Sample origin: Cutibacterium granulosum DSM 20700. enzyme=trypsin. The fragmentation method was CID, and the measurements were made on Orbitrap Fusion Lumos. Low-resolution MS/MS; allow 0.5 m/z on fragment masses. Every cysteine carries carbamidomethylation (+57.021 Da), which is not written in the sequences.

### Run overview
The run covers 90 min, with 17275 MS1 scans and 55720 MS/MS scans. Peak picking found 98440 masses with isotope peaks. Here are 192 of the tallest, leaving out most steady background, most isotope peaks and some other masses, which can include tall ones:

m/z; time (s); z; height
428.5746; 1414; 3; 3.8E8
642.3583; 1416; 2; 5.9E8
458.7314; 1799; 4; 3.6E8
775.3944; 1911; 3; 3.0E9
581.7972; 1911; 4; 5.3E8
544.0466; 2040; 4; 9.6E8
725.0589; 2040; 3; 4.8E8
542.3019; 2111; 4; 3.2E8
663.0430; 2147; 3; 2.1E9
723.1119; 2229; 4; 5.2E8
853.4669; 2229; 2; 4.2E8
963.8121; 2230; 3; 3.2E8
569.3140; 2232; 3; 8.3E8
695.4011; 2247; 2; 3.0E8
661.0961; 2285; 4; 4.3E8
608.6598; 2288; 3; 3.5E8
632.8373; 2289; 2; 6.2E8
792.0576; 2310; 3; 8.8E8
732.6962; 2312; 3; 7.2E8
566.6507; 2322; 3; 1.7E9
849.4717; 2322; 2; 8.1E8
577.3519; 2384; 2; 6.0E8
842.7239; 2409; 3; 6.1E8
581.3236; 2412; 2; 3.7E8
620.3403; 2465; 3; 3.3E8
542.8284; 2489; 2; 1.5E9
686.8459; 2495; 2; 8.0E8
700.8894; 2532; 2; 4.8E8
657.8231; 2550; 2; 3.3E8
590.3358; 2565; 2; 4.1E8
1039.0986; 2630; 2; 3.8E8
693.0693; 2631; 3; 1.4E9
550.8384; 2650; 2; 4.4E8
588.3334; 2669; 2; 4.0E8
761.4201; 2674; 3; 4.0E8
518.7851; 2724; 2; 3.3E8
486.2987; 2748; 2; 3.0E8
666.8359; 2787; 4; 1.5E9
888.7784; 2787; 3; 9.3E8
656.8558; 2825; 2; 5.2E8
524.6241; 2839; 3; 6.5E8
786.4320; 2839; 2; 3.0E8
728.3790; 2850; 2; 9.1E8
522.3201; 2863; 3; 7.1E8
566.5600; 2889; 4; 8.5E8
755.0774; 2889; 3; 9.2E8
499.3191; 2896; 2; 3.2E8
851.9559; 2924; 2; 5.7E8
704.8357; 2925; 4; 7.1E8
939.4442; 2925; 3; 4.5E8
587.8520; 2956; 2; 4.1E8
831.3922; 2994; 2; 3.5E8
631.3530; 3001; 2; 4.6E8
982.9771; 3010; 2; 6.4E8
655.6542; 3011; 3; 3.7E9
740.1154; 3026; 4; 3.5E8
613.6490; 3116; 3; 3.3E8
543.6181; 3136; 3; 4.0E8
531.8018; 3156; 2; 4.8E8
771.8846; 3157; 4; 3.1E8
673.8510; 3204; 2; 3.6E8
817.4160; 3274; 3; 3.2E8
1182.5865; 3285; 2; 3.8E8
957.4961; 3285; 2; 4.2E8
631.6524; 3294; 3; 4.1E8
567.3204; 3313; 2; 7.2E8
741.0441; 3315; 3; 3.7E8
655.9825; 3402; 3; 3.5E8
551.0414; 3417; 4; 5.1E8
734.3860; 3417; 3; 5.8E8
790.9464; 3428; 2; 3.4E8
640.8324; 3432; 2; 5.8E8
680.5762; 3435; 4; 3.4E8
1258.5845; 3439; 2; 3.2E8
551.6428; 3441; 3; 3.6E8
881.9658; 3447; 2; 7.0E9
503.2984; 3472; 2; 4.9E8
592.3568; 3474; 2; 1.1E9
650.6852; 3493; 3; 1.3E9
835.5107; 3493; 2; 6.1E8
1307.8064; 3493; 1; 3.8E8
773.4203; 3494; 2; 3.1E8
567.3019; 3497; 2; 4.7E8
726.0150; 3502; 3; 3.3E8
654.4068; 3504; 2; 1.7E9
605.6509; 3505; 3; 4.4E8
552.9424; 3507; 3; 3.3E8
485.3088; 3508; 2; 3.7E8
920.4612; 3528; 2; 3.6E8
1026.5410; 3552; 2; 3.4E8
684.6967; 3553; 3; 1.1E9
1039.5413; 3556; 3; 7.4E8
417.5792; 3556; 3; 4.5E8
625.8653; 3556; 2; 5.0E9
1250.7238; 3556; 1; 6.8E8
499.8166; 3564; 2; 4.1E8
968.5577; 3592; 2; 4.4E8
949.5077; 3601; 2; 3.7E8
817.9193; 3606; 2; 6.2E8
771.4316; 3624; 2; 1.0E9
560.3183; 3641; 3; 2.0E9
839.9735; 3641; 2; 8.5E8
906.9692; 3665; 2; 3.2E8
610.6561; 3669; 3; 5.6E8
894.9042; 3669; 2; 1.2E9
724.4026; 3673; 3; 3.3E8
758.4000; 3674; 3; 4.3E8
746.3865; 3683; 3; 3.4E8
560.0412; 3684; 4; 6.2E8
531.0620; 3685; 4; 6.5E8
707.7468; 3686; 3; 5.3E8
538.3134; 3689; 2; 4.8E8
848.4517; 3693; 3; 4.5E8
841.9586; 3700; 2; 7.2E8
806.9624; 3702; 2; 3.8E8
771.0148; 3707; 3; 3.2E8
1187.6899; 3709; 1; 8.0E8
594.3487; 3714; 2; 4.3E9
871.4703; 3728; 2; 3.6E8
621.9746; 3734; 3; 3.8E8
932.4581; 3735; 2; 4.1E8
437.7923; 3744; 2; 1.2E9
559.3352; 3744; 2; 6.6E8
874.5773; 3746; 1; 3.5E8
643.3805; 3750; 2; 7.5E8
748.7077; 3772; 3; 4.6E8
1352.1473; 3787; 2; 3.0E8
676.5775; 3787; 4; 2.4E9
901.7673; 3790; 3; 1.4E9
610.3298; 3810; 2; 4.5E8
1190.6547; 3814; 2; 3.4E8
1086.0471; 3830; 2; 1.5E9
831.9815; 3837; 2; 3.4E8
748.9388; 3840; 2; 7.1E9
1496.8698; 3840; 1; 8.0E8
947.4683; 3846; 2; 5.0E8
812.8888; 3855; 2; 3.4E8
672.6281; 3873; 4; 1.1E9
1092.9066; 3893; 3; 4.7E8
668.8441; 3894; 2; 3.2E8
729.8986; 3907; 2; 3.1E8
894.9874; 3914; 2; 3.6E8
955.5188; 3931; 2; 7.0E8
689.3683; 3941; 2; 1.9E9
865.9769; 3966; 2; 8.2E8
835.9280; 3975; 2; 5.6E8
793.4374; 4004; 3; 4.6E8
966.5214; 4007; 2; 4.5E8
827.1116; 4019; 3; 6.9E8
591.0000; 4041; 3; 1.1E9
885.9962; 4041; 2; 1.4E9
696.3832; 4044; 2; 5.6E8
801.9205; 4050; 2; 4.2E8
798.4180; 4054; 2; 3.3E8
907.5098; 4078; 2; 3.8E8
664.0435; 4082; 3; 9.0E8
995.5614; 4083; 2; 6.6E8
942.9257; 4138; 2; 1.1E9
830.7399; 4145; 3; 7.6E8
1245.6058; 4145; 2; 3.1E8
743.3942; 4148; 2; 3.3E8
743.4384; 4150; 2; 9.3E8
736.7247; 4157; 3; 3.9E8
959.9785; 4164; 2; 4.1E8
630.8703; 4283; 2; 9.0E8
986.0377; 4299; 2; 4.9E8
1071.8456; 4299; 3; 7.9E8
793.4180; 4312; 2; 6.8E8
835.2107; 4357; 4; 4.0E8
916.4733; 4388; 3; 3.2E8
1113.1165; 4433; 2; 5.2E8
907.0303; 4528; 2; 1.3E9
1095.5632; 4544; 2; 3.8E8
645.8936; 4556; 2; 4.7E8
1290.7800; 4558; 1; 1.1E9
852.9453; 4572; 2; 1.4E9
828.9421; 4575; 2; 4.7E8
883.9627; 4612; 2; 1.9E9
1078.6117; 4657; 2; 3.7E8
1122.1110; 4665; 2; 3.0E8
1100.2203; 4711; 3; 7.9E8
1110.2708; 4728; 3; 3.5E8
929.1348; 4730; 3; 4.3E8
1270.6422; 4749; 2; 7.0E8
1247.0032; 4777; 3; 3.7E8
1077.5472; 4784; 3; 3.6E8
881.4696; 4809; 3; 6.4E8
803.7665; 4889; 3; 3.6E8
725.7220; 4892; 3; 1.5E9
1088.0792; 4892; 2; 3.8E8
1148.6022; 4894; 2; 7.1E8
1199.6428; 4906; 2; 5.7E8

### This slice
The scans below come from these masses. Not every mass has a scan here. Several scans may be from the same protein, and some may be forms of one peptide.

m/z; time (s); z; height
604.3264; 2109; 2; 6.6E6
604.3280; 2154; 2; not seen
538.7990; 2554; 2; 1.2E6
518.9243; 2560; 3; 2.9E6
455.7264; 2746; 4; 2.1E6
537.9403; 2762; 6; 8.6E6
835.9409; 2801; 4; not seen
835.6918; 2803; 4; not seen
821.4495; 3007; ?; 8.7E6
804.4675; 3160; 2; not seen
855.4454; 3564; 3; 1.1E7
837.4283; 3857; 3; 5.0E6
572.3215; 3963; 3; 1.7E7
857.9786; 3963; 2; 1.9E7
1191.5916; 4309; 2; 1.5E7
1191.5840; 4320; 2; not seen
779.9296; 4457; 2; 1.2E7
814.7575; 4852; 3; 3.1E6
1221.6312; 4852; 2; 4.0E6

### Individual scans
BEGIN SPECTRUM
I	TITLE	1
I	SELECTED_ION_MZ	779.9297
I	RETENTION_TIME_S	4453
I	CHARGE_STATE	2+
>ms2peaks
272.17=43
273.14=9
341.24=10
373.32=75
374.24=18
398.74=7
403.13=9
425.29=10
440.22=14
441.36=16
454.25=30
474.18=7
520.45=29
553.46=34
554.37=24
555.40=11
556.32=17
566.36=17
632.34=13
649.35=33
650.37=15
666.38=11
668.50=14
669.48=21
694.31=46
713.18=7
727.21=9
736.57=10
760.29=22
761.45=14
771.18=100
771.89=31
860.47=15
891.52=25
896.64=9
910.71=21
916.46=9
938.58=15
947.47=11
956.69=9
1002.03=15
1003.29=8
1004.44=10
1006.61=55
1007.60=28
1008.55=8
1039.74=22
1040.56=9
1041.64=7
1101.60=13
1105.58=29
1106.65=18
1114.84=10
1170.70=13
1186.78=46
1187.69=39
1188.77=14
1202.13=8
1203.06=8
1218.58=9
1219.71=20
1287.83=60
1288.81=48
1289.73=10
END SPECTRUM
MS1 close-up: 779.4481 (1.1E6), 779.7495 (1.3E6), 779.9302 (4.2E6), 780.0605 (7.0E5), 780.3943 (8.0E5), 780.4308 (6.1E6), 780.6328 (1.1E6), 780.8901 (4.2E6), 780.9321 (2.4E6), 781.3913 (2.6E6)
Proposed sequence: GGLILVDIEEFTPR
Assignment confidence: confident
Protein: 2-oxoglutarate ferredoxin oxidoreductase subunit alpha (L860_01055, A0A9X5R1Y1)
Peak identities:
m/z 272.17: y_2
m/z 341.24: b_4
m/z 373.32: y_3
m/z 374.24: y_3 isotope
m/z 454.25: b_5
m/z 520.45: y_4
m/z 553.46: b_6
m/z 632.34: y_5-NH3
m/z 649.35: y_5
m/z 650.37: y_5 isotope
m/z 666.38: y_11++
m/z 668.50: b_7
m/z 771.18: parent-H2O++
m/z 771.89: parent-NH3++
m/z 891.52: y_7
m/z 910.71: b_9
m/z 1006.61: y_8
m/z 1007.60: y_8 isotope
m/z 1039.74: b_10
m/z 1040.56: b_10 isotope
m/z 1105.58: y_9
m/z 1106.65: y_9 isotope
m/z 1186.78: b_11
m/z 1187.69: b_11 isotope
m/z 1218.58: y_10
m/z 1287.83: b_12
m/z 1288.81: b_12 isotope

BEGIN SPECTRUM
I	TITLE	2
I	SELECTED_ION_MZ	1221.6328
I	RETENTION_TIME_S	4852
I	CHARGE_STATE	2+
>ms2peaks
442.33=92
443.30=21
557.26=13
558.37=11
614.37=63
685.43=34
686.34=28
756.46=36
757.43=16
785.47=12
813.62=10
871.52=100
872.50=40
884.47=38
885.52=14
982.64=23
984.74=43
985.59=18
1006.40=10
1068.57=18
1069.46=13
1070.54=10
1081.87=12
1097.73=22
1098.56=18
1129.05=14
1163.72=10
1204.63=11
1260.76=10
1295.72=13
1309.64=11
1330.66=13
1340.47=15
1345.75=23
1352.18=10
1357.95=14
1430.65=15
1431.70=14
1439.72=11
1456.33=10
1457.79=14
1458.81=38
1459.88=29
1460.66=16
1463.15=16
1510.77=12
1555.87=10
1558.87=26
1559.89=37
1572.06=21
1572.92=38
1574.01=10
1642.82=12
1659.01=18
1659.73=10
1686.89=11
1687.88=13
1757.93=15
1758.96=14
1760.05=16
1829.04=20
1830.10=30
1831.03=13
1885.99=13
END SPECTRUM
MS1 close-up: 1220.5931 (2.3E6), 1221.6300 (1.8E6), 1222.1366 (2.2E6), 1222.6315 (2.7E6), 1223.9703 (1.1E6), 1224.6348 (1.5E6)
Proposed sequence: TEVAAEALVTTMQILDAAGDPLGR
Assignment confidence: confident
Protein: Peptidase, M16 family protein (H641_03597, U1GGF6)
Peak identities:
m/z 442.33: y_4
m/z 443.30: y_4 isotope
m/z 557.26: y_5
m/z 614.37: y_6
m/z 685.43: y_7
m/z 756.46: y_8
m/z 785.47: b_8
m/z 871.52: y_9
m/z 872.50: y_9 isotope
m/z 884.47: b_9
m/z 885.52: b_9 isotope
m/z 984.74: y_10
m/z 985.59: b_10
m/z 1068.57: b_11-H2O
m/z 1069.46: b_11-H2O isotope
m/z 1097.73: y_11
m/z 1098.56: y_11 isotope
m/z 1345.75: b_13
m/z 1457.79: y_14
m/z 1458.81: b_14
m/z 1459.88: b_14 isotope
m/z 1558.87: y_15
m/z 1686.89: b_16
m/z 1687.88: b_16 isotope
m/z 1757.93: b_17
m/z 1758.96: b_17 isotope
m/z 1829.04: b_18
m/z 1885.99: b_19

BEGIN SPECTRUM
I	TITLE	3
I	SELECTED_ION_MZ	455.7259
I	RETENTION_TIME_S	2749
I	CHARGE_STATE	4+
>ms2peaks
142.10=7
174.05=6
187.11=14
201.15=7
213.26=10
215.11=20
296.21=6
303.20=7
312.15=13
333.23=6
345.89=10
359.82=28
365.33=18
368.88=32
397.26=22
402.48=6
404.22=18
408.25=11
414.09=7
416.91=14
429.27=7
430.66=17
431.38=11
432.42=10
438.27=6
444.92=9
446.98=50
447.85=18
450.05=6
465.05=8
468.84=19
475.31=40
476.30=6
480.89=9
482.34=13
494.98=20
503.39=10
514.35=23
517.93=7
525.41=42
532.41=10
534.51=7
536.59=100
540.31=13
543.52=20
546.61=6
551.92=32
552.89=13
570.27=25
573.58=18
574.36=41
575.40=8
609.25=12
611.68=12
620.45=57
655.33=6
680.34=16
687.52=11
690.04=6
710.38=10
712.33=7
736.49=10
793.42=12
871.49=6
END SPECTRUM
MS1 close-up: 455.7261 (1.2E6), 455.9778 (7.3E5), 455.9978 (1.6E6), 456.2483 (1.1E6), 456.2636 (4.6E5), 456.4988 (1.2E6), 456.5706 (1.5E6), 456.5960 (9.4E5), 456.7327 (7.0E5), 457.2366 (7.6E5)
Proposed sequence: VREFWNQMWRPDR
Assignment confidence: likely
Protein: Peptidase, M16 family protein (H641_03597, U1GGF6), if the peptide is right
Peak identities:
m/z 359.82: b_5++
m/z 365.33: y_5++
m/z 416.91: b_6++
m/z 480.89: b_7++
m/z 494.98: y_7++
m/z 514.35: b_4-H2O
m/z 532.41: b_4
m/z 546.61: b_8++
m/z 551.92: y_8++
m/z 574.36: y_12+++
m/z 712.33: y_5-NH3

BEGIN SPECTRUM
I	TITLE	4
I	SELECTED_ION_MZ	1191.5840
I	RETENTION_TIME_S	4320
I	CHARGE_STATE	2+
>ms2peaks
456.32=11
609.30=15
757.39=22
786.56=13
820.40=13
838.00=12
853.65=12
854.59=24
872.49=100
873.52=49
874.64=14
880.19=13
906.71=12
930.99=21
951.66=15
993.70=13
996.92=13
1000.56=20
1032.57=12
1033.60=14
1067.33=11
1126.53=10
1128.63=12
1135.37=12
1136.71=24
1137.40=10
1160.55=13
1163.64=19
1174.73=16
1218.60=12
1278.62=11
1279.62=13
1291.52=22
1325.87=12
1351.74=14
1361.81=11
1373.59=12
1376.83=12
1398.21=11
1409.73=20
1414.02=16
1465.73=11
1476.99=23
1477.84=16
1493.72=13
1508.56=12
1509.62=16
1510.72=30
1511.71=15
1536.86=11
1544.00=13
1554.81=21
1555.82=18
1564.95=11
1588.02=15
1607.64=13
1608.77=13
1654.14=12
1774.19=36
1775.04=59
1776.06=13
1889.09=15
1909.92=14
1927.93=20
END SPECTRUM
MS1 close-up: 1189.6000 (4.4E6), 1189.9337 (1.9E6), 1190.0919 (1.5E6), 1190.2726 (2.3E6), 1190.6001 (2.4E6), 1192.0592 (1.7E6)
Proposed sequence: AGYTTDPLSDDTLDSFQVVPIK
Assignment confidence: probable
Protein: 2-oxoglutarate ferredoxin oxidoreductase subunit alpha (L860_01055, A0A9X5R1Y1)
Peak identities:
m/z 456.32: y_4
m/z 609.30: b_6
m/z 906.71: b_9
m/z 993.70: a_10
m/z 1032.57: y_9
m/z 1136.71: b_11
m/z 1361.81: y_12
m/z 1465.73: b_14
m/z 1476.99: y_13
m/z 1477.84: y_13 isotope
m/z 1774.19: y_16
m/z 1889.09: y_17
m/z 1909.92: b_18-NH3

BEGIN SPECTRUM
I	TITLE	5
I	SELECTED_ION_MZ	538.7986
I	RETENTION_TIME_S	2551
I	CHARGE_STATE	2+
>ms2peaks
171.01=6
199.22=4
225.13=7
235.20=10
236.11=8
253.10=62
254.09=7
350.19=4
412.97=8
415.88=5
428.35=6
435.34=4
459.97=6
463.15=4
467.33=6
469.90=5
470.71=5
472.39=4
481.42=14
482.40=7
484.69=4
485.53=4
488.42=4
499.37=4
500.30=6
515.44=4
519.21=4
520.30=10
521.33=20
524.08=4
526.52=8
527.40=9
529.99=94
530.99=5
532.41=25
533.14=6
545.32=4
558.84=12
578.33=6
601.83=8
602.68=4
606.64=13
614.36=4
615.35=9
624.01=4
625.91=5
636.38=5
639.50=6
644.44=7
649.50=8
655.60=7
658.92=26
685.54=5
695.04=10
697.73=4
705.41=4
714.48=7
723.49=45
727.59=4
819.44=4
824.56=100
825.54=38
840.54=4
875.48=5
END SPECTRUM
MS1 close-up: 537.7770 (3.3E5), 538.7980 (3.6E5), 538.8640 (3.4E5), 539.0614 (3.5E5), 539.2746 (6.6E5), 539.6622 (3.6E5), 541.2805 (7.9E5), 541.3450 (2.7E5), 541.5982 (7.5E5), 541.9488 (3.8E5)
Proposed sequence: DHPLWPALK
Assignment confidence: likely
Protein: Peptidase, M16 family protein (H641_03597, U1GGF6), if the peptide is right
Peak identities:
m/z 225.13: a_2
m/z 235.20: b_2-H2O
m/z 253.10: b_2
m/z 350.19: b_3
m/z 428.35: y_4
m/z 463.15: b_4
m/z 481.42: y_8++
m/z 529.99: parent-H2O++
m/z 614.36: y_5
m/z 649.50: b_5
m/z 727.59: y_6
m/z 824.56: y_7
m/z 825.54: y_7 isotope

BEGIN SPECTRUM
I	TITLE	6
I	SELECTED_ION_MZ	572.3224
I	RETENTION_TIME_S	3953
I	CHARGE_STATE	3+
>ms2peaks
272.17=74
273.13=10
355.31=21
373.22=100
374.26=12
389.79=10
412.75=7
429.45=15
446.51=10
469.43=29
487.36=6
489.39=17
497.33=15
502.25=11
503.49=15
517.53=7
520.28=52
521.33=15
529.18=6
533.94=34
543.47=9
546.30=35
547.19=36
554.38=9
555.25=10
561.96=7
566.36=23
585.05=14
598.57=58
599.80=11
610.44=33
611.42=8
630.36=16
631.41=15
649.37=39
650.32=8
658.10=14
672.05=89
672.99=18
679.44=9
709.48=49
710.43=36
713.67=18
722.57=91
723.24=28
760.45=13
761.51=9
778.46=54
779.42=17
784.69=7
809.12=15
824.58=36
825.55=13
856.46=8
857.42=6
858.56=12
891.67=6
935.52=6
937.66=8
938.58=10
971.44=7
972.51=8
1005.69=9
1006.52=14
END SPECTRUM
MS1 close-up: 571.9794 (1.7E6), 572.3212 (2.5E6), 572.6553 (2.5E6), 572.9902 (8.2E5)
Against scan 1, the neutral mass is about 156.10 Da heavier. The peaks in common include that scan's y_2, y_3, y_4, y_5, y_7 and y_8. Shifted by that mass: that scan's b_4 to 497.33 (b_5 here), b_5 to 610.44 (b_6 here), b_6 to 709.48 (b_7 here), b_7 to 824.58 (b_8 here).
Proposed sequence: RGGLILVDIEEFTPR
Assignment confidence: confident
Protein: 2-oxoglutarate ferredoxin oxidoreductase subunit alpha (L860_01055, A0A9X5R1Y1)
Peak identities:
m/z 272.17: y_2
m/z 355.31: b_7++ or y_3-H2O
m/z 373.22: y_3
m/z 374.26: y_3 isotope
m/z 389.79: y_6++
m/z 412.75: b_8++
m/z 446.51: y_7++
m/z 469.43: b_9++
m/z 497.33: b_5
m/z 520.28: y_4
m/z 521.33: y_4 isotope
m/z 533.94: b_10++
m/z 566.36: parent-H2O+++
m/z 598.57: b_11++
m/z 610.44: b_6
m/z 611.42: b_6 isotope
m/z 649.37: y_5
m/z 650.32: y_5 isotope
m/z 672.05: b_12++
m/z 709.48: b_7
m/z 722.57: b_13++
m/z 723.24: y_12++
m/z 778.46: y_6
m/z 779.42: y_6 isotope
m/z 824.58: b_8
m/z 825.55: b_8 isotope
m/z 891.67: y_7
m/z 937.66: b_9
m/z 1006.52: y_8

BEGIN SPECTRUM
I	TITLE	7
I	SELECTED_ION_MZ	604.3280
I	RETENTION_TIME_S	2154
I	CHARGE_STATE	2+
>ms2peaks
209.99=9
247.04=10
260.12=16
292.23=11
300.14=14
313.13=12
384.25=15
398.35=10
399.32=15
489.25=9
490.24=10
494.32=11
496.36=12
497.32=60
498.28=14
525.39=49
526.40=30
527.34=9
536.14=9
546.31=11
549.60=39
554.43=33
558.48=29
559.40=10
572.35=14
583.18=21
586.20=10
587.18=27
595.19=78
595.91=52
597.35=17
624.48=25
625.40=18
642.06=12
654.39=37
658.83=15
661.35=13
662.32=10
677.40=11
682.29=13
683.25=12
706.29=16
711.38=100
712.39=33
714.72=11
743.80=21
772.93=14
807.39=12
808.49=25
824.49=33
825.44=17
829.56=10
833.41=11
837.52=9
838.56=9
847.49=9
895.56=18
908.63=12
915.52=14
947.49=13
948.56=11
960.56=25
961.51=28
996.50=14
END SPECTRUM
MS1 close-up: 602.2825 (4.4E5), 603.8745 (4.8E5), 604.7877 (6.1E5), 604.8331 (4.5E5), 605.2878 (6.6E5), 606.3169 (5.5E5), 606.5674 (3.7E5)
Proposed sequence: VAAAALGGTFSSR
Assignment confidence: confident
Protein: Peptidase, M16 family protein (H641_03597, U1GGF6)
Peak identities:
m/z 313.13: b_4
m/z 384.25: b_5
m/z 496.36: y_4
m/z 497.32: b_6
m/z 498.28: b_6 isotope
m/z 554.43: b_7
m/z 595.19: parent-H2O++
m/z 597.35: y_5
m/z 654.39: y_6
m/z 711.38: y_7
m/z 824.49: y_8
m/z 825.44: y_8 isotope
m/z 895.56: y_9

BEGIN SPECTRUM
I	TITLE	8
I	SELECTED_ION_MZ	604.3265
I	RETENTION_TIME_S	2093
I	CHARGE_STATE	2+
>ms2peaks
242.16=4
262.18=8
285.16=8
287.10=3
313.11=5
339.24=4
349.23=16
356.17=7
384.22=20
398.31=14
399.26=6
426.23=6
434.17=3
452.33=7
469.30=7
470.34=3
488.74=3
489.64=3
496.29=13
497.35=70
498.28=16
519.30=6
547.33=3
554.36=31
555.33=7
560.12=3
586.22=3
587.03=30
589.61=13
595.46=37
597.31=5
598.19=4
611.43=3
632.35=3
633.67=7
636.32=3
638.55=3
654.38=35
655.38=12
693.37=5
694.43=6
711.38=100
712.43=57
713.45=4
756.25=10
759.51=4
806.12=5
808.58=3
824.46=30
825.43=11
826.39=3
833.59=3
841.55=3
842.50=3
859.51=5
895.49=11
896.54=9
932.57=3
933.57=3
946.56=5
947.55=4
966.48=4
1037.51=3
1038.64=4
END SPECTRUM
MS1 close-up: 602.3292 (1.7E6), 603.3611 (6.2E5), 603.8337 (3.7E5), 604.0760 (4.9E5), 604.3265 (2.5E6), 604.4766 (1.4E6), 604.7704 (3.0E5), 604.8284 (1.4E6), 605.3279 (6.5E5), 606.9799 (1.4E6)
The same precursor as scan 7. Recurring here: scan 7's b_6, b_7, y_4, y_5, y_6, y_7, y_8 and y_9.
Proposed sequence: VAAAALGGTFSSR
Assignment confidence: confident
Protein: Peptidase, M16 family protein (H641_03597, U1GGF6)
Peak identities:
m/z 242.16: b_3
m/z 262.18: y_2
m/z 285.16: a_4
m/z 349.23: y_3
m/z 384.22: b_5
m/z 469.30: a_6
m/z 496.29: y_4
m/z 497.35: b_6
m/z 498.28: b_6 isotope
m/z 519.30: y_11++
m/z 554.36: b_7
m/z 555.33: b_7 isotope
m/z 595.46: parent-H2O++
m/z 597.31: y_5
m/z 611.43: b_8
m/z 636.32: y_6-H2O
m/z 654.38: y_6
m/z 655.38: y_6 isotope
m/z 693.37: y_7-H2O
m/z 711.38: y_7
m/z 824.46: y_8
m/z 825.43: y_8 isotope
m/z 841.55: b_10-H2O
m/z 859.51: b_10
m/z 895.49: y_9
m/z 946.56: b_11
m/z 966.48: y_10
m/z 1037.51: y_11

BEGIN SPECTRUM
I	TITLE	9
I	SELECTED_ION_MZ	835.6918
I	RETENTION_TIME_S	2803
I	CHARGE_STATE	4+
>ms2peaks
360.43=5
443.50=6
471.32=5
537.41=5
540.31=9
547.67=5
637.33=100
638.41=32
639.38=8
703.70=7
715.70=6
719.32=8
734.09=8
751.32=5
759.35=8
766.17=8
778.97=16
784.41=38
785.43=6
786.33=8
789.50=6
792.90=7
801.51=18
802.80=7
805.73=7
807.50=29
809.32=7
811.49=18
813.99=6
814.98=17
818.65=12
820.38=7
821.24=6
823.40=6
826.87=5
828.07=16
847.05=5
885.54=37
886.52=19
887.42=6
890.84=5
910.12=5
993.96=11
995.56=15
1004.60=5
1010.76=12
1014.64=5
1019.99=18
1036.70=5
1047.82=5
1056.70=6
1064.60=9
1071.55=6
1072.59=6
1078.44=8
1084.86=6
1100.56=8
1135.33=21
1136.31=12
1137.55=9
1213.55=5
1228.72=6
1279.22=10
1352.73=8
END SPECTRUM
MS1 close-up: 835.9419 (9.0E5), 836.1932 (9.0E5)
Proposed sequence: DPAPQVQQAPLRPRPTVTTGSAWTFPHVER
Assignment confidence: probable
Protein: Peptidase, M16 family protein (H641_03597, U1GGF6)
Peak identities:
m/z 540.31: y_4
m/z 637.33: y_5
m/z 638.41: y_5 isotope
m/z 719.32: b_7-NH3
m/z 784.41: y_6
m/z 785.43: y_6 isotope
m/z 885.54: y_7
m/z 886.52: y_7 isotope
m/z 1019.99: y_18++
m/z 1071.55: y_8
m/z 1135.33: b_22++

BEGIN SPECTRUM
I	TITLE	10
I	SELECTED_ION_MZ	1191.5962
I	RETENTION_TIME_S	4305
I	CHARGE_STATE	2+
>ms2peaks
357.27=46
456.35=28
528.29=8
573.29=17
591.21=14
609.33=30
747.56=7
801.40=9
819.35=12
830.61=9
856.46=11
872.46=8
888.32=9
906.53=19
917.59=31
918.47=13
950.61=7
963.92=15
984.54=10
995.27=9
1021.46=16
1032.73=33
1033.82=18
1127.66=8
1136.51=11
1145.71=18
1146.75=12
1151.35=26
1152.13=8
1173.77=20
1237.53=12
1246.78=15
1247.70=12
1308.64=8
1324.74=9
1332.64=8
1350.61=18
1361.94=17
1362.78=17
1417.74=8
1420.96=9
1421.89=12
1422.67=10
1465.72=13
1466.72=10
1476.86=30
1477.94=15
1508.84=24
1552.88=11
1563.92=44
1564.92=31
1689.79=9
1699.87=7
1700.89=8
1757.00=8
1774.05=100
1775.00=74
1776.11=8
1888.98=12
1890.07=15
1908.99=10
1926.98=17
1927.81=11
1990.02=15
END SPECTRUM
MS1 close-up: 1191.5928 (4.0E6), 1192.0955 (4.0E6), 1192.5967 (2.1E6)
Same precursor as scan 4 and at about the same time. Shared peaks include scan 4's b_11, b_14, y_4, y_9, y_12, y_13, y_16 and y_17.
Proposed sequence: AGYTTDPLSDDTLDSFQVVPIK
Assignment confidence: confident
Protein: 2-oxoglutarate ferredoxin oxidoreductase subunit alpha (L860_01055, A0A9X5R1Y1)
Peak identities:
m/z 357.27: y_3
m/z 456.35: y_4
m/z 591.21: b_6-H2O
m/z 609.33: b_6
m/z 801.40: b_8-H2O
m/z 819.35: b_8
m/z 830.61: y_7
m/z 906.53: b_9
m/z 917.59: y_8
m/z 918.47: y_8 isotope
m/z 1021.46: b_10
m/z 1032.73: y_9
m/z 1033.82: y_9 isotope
m/z 1127.66: y_20++ or y_10-H2O
m/z 1136.51: b_11
m/z 1145.71: y_10
m/z 1146.75: y_10 isotope
m/z 1237.53: b_12
m/z 1246.78: y_11
m/z 1247.70: y_11 isotope
m/z 1332.64: b_13-H2O
m/z 1350.61: b_13
m/z 1361.94: y_12
m/z 1362.78: y_12 isotope
m/z 1465.72: b_14
m/z 1466.72: b_14 isotope
m/z 1476.86: y_13
m/z 1477.94: y_13 isotope
m/z 1552.88: b_15
m/z 1563.92: y_14
m/z 1564.92: y_14 isotope
m/z 1699.87: b_16
m/z 1700.89: b_16 isotope
m/z 1757.00: y_16-NH3
m/z 1774.05: y_16
m/z 1775.00: y_16 isotope
m/z 1888.98: y_17
m/z 1890.07: y_17 isotope
m/z 1908.99: b_18-H2O
m/z 1926.98: b_18
m/z 1927.81: b_18 isotope
m/z 1990.02: y_18

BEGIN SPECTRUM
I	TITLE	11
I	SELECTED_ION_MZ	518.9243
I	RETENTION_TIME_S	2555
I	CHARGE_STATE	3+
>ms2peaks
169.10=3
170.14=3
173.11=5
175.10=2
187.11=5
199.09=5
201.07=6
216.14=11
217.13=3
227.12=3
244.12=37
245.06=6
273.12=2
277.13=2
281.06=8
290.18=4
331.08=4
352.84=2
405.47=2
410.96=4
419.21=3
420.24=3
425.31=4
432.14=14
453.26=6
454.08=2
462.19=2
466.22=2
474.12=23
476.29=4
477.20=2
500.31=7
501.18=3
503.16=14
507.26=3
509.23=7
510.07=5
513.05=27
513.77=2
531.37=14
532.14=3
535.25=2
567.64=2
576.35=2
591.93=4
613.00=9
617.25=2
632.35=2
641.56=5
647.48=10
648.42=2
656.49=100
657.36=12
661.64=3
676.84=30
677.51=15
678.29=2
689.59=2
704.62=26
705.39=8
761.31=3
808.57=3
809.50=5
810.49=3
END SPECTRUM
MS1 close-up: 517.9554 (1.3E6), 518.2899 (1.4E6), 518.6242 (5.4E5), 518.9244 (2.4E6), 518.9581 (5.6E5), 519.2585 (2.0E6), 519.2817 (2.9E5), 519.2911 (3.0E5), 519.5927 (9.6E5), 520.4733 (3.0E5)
Proposed sequence: GWSYGVGMSVRPMK
Assignment confidence: probable
Protein: Peptidase, M16 family protein (H641_03597, U1GGF6)
Peak identities:
m/z 216.14: a_2
m/z 244.12: b_2
m/z 331.08: b_3
m/z 453.26: y_8++
m/z 503.16: y_9++
m/z 531.37: y_4 or y_10++
m/z 613.00: y_11++
m/z 647.48: y_12-H2O++
m/z 656.49: y_12++
m/z 704.62: b_13++

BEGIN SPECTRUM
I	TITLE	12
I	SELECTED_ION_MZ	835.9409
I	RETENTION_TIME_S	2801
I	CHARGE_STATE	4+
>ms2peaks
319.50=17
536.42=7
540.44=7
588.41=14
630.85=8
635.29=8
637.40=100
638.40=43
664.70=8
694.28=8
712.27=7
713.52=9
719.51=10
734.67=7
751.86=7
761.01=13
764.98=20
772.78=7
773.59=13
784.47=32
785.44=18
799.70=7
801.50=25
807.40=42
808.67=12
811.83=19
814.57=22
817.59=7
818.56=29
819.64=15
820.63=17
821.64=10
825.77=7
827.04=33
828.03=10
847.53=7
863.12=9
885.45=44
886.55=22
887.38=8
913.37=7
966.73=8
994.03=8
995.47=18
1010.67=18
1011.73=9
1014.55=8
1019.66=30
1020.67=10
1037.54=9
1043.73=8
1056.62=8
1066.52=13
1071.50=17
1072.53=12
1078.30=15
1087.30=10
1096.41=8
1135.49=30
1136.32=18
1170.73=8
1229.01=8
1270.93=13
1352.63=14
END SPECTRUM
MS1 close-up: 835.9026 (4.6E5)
Proposed sequence: DPAPQVQ[Deamidated]QAPLRPRPTVTTGSAWTFPHVER
Assignment confidence: unlikely
Lower-ranked matches: DPAPQVQQAPLRPRPTVTTGSAWTFPHVER at M+1 [unlikely]; DPAPQVQQ[Deamidated]APLRPRPTVTTGSAWTFPHVER [unlikely]; DPAPQ[Deamidated]VQQAPLRPRPTVTTGSAWTFPHVER [unlikely]
The 1 Da shift has two readings: isotope or deamidation.
Protein: Peptidase, M16 family protein (H641_03597, U1GGF6)
Peak identities (best match):
m/z 319.50: y_5++
m/z 536.42: y_8++
m/z 540.44: y_4
m/z 637.40: y_5
m/z 638.40: y_5 isotope
m/z 694.28: y_12++
m/z 784.47: y_6
m/z 785.44: y_6 isotope
m/z 827.04: b_15++
m/z 885.45: y_7
m/z 886.55: y_7 isotope
m/z 1043.73: y_28+++
m/z 1071.50: y_8
m/z 1072.53: y_8 isotope
m/z 1135.49: b_22++
m/z 1229.01: b_23++
m/z 1352.63: b_25++

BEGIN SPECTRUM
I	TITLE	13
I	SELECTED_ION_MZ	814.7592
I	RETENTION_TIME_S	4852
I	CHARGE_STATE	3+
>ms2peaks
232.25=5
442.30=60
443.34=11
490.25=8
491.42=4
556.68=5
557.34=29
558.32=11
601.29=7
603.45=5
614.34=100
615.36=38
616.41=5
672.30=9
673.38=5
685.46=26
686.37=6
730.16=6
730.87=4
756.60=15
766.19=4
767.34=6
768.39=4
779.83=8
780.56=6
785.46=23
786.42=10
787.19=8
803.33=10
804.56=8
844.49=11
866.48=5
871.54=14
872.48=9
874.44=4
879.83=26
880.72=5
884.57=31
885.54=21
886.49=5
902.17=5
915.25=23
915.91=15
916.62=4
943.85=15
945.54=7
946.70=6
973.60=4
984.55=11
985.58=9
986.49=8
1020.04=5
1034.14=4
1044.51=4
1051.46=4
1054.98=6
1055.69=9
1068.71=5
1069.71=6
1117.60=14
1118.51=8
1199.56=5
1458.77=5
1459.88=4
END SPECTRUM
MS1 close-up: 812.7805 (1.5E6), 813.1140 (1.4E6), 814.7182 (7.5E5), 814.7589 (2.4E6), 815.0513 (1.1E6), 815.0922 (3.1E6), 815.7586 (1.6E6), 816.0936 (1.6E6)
The same neutral mass as scan 2, in a different charge state and at about the same time. The peaks in common include that scan's b_14, y_4, y_5, y_6, y_7, y_8, y_9 and y_10.
Proposed sequence: TEVAAEALVTTMQILDAAGDPLGR
Assignment confidence: confident
Protein: Peptidase, M16 family protein (H641_03597, U1GGF6)
Peak identities:
m/z 232.25: y_2
m/z 442.30: y_4
m/z 443.34: y_4 isotope
m/z 557.34: y_5
m/z 558.32: y_5 isotope
m/z 601.29: b_6
m/z 614.34: y_6
m/z 615.36: y_6 isotope
m/z 672.30: b_7
m/z 685.46: y_7
m/z 686.37: y_7 isotope
m/z 756.60: y_8
m/z 767.34: b_8-H2O
m/z 785.46: b_8
m/z 786.42: b_8 isotope
m/z 866.48: b_9-H2O
m/z 871.54: y_9
m/z 872.48: y_9 isotope
m/z 879.83: b_17++
m/z 884.57: b_9
m/z 885.54: b_9 isotope
m/z 915.25: b_18++
m/z 943.85: b_19++
m/z 984.55: y_10
m/z 1199.56: b_12-H2O
m/z 1458.77: b_14
m/z 1459.88: b_14 isotope

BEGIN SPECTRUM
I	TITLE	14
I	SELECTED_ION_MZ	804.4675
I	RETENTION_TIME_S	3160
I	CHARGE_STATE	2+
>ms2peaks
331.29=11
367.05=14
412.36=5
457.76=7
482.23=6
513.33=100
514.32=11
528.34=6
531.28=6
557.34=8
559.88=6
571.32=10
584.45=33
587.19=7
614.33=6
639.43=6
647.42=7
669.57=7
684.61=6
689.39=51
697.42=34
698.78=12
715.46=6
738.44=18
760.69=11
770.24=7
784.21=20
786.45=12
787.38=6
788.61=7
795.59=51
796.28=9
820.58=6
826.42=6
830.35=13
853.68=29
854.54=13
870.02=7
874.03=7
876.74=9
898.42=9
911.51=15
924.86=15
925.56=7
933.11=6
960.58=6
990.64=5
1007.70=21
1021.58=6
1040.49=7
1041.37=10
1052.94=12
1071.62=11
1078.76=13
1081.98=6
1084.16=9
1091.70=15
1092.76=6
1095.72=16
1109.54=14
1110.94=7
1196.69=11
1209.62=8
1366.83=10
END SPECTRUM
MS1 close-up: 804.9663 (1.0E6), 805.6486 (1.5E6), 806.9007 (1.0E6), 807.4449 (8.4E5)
Proposed sequence: QIGISGQAGVLAPQLR
Assignment confidence: confident
Protein: Peptidase, M16 family protein (H641_03597, U1GGF6)
Peak identities:
m/z 412.36: b_4
m/z 482.23: b_5-NH3
m/z 513.33: y_4
m/z 514.32: y_4 isotope
m/z 528.34: a_6
m/z 584.45: y_5
m/z 697.42: y_6
m/z 738.44: b_8-NH3
m/z 795.59: parent-H2O++
m/z 853.68: y_8
m/z 854.54: y_8 isotope
m/z 911.51: b_10
m/z 924.86: y_9
m/z 1007.70: b_11-NH3
m/z 1078.76: b_12-NH3
m/z 1095.72: b_12
m/z 1109.54: y_11
m/z 1196.69: y_12
m/z 1366.83: y_14

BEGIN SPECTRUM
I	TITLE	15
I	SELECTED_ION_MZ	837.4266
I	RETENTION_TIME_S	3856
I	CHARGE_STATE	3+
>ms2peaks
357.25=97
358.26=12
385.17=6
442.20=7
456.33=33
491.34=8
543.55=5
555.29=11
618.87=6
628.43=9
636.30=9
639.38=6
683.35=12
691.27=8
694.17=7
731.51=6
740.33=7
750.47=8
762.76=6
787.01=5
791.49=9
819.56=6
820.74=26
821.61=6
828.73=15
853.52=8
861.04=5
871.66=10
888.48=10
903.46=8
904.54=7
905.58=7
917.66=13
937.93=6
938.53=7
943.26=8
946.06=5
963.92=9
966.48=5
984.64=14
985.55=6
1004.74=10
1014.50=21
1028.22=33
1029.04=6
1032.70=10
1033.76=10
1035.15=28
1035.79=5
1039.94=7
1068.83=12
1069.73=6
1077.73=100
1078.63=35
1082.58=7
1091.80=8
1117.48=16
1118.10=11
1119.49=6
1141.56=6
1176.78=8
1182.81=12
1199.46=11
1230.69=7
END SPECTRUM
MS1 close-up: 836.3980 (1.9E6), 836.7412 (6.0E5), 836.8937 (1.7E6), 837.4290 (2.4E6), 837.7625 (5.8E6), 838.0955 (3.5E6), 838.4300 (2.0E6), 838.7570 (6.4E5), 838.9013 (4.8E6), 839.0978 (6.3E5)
Relative to scan 10, the neutral mass is about 128.08 Da heavier. Recurring here: that scan's y_3, y_4, y_8 and y_9.
Proposed sequence: KAGYTTDPLSDDTLDSFQVVPIK
Assignment confidence: probable
Protein: 2-oxoglutarate ferredoxin oxidoreductase subunit alpha (L860_01055, A0A9X5R1Y1)
Peak identities:
m/z 357.25: y_3
m/z 358.26: y_3 isotope
m/z 456.33: y_4
m/z 555.29: y_5
m/z 683.35: y_6 or b_13++
m/z 917.66: y_8
m/z 1014.50: y_9-H2O
m/z 1028.22: b_19++
m/z 1032.70: y_9
m/z 1077.73: b_20++
m/z 1182.81: b_22++ or y_22-H2O++

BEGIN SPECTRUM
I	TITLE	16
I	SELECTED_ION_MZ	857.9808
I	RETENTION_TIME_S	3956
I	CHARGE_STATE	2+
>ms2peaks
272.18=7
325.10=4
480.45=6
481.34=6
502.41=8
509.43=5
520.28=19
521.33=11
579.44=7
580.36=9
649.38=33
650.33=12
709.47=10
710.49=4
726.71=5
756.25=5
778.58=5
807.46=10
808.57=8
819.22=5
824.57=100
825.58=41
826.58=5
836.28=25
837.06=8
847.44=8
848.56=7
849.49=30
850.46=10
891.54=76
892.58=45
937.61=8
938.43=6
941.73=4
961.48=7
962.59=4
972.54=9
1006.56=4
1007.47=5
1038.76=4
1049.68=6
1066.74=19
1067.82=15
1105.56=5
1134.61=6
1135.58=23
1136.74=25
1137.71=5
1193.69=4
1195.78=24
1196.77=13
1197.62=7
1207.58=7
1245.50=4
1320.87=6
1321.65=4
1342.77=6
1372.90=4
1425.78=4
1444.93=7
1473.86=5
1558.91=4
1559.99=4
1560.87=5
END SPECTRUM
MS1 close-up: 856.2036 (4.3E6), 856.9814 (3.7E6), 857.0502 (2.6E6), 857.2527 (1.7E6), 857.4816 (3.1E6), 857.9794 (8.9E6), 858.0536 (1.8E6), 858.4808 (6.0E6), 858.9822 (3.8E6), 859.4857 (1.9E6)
The same neutral mass as scan 6, at another charge and at about the same time. The peaks in common include that scan's b_8, b_9, y_2, y_4, y_5, y_6, y_7 and y_8.
Proposed sequence: RGGLILVDIEEFTPR
Assignment confidence: confident
Protein: 2-oxoglutarate ferredoxin oxidoreductase subunit alpha (L860_01055, A0A9X5R1Y1)
Peak identities:
m/z 272.18: y_2
m/z 480.45: b_5-NH3
m/z 502.41: y_4-H2O
m/z 520.28: y_4
m/z 649.38: y_5
m/z 650.33: y_5 isotope
m/z 709.47: b_7
m/z 710.49: b_7 isotope
m/z 778.58: y_6
m/z 807.46: b_8-NH3
m/z 824.57: b_8
m/z 825.58: b_8 isotope
m/z 891.54: y_7
m/z 892.58: y_7 isotope
m/z 937.61: b_9
m/z 938.43: b_9 isotope
m/z 1006.56: y_8
m/z 1038.76: a_10
m/z 1049.68: b_10-NH3
m/z 1066.74: b_10
m/z 1067.82: b_10 isotope
m/z 1105.56: y_9
m/z 1195.78: b_11
m/z 1196.77: b_11 isotope
m/z 1342.77: b_12
m/z 1425.78: b_13-H2O
m/z 1444.93: y_12
m/z 1558.91: y_14
m/z 1559.99: y_14 isotope

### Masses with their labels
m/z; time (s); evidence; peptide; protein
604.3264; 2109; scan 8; VAAAALGGTFSSR; Peptidase, M16 family protein (U1GGF6)
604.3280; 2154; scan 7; VAAAALGGTFSSR; Peptidase, M16 family protein (U1GGF6)
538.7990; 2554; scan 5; DHPLWPALK (uncertain); Peptidase, M16 family protein (U1GGF6), if the peptide is right
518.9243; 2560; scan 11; GWSYGVGMSVRPMK; Peptidase, M16 family protein (U1GGF6)
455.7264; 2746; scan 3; VREFWNQMWRPDR (uncertain); Peptidase, M16 family protein (U1GGF6), if the peptide is right
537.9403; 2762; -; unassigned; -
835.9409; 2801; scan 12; DPAPQVQ[Deamidated]QAPLRPRPTVTTGSAWTFPHVER (uncertain); Peptidase, M16 family protein (U1GGF6)
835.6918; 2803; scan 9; DPAPQVQQAPLRPRPTVTTGSAWTFPHVER; Peptidase, M16 family protein (U1GGF6)
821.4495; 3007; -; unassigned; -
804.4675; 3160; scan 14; QIGISGQAGVLAPQLR; Peptidase, M16 family protein (U1GGF6)
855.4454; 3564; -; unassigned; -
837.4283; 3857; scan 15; KAGYTTDPLSDDTLDSFQVVPIK; 2-oxoglutarate ferredoxin oxidoreductase subunit alpha (A0A9X5R1Y1)
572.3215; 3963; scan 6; RGGLILVDIEEFTPR; 2-oxoglutarate ferredoxin oxidoreductase subunit alpha (A0A9X5R1Y1)
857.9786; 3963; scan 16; RGGLILVDIEEFTPR; 2-oxoglutarate ferredoxin oxidoreductase subunit alpha (A0A9X5R1Y1)
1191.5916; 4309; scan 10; AGYTTDPLSDDTLDSFQVVPIK; 2-oxoglutarate ferredoxin oxidoreductase subunit alpha (A0A9X5R1Y1)
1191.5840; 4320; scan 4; AGYTTDPLSDDTLDSFQVVPIK; 2-oxoglutarate ferredoxin oxidoreductase subunit alpha (A0A9X5R1Y1)
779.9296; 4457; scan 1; GGLILVDIEEFTPR; 2-oxoglutarate ferredoxin oxidoreductase subunit alpha (A0A9X5R1Y1)
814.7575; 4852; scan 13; TEVAAEALVTTMQILDAAGDPLGR; Peptidase, M16 family protein (U1GGF6)
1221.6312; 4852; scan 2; TEVAAEALVTTMQILDAAGDPLGR; Peptidase, M16 family protein (U1GGF6)

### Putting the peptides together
- Scans 1, 4, 6, 10, 15 and 16: 4 peptides of 2-oxoglutarate ferredoxin oxidoreductase subunit alpha (L860_01055, A0A9X5R1Y1). These scans cover residues 105-119 and 123-145 of its 632 residues.
- Scans 2, 7, 8, 9, 11, 12, 13 and 14: 5 peptides of Peptidase, M16 family protein (H641_03597, U1GGF6). These scans cover residues 14-43, 297-309, 319-332, 345-368 and 438-453 of its 472 residues. Scans 3 and 5 may belong here too.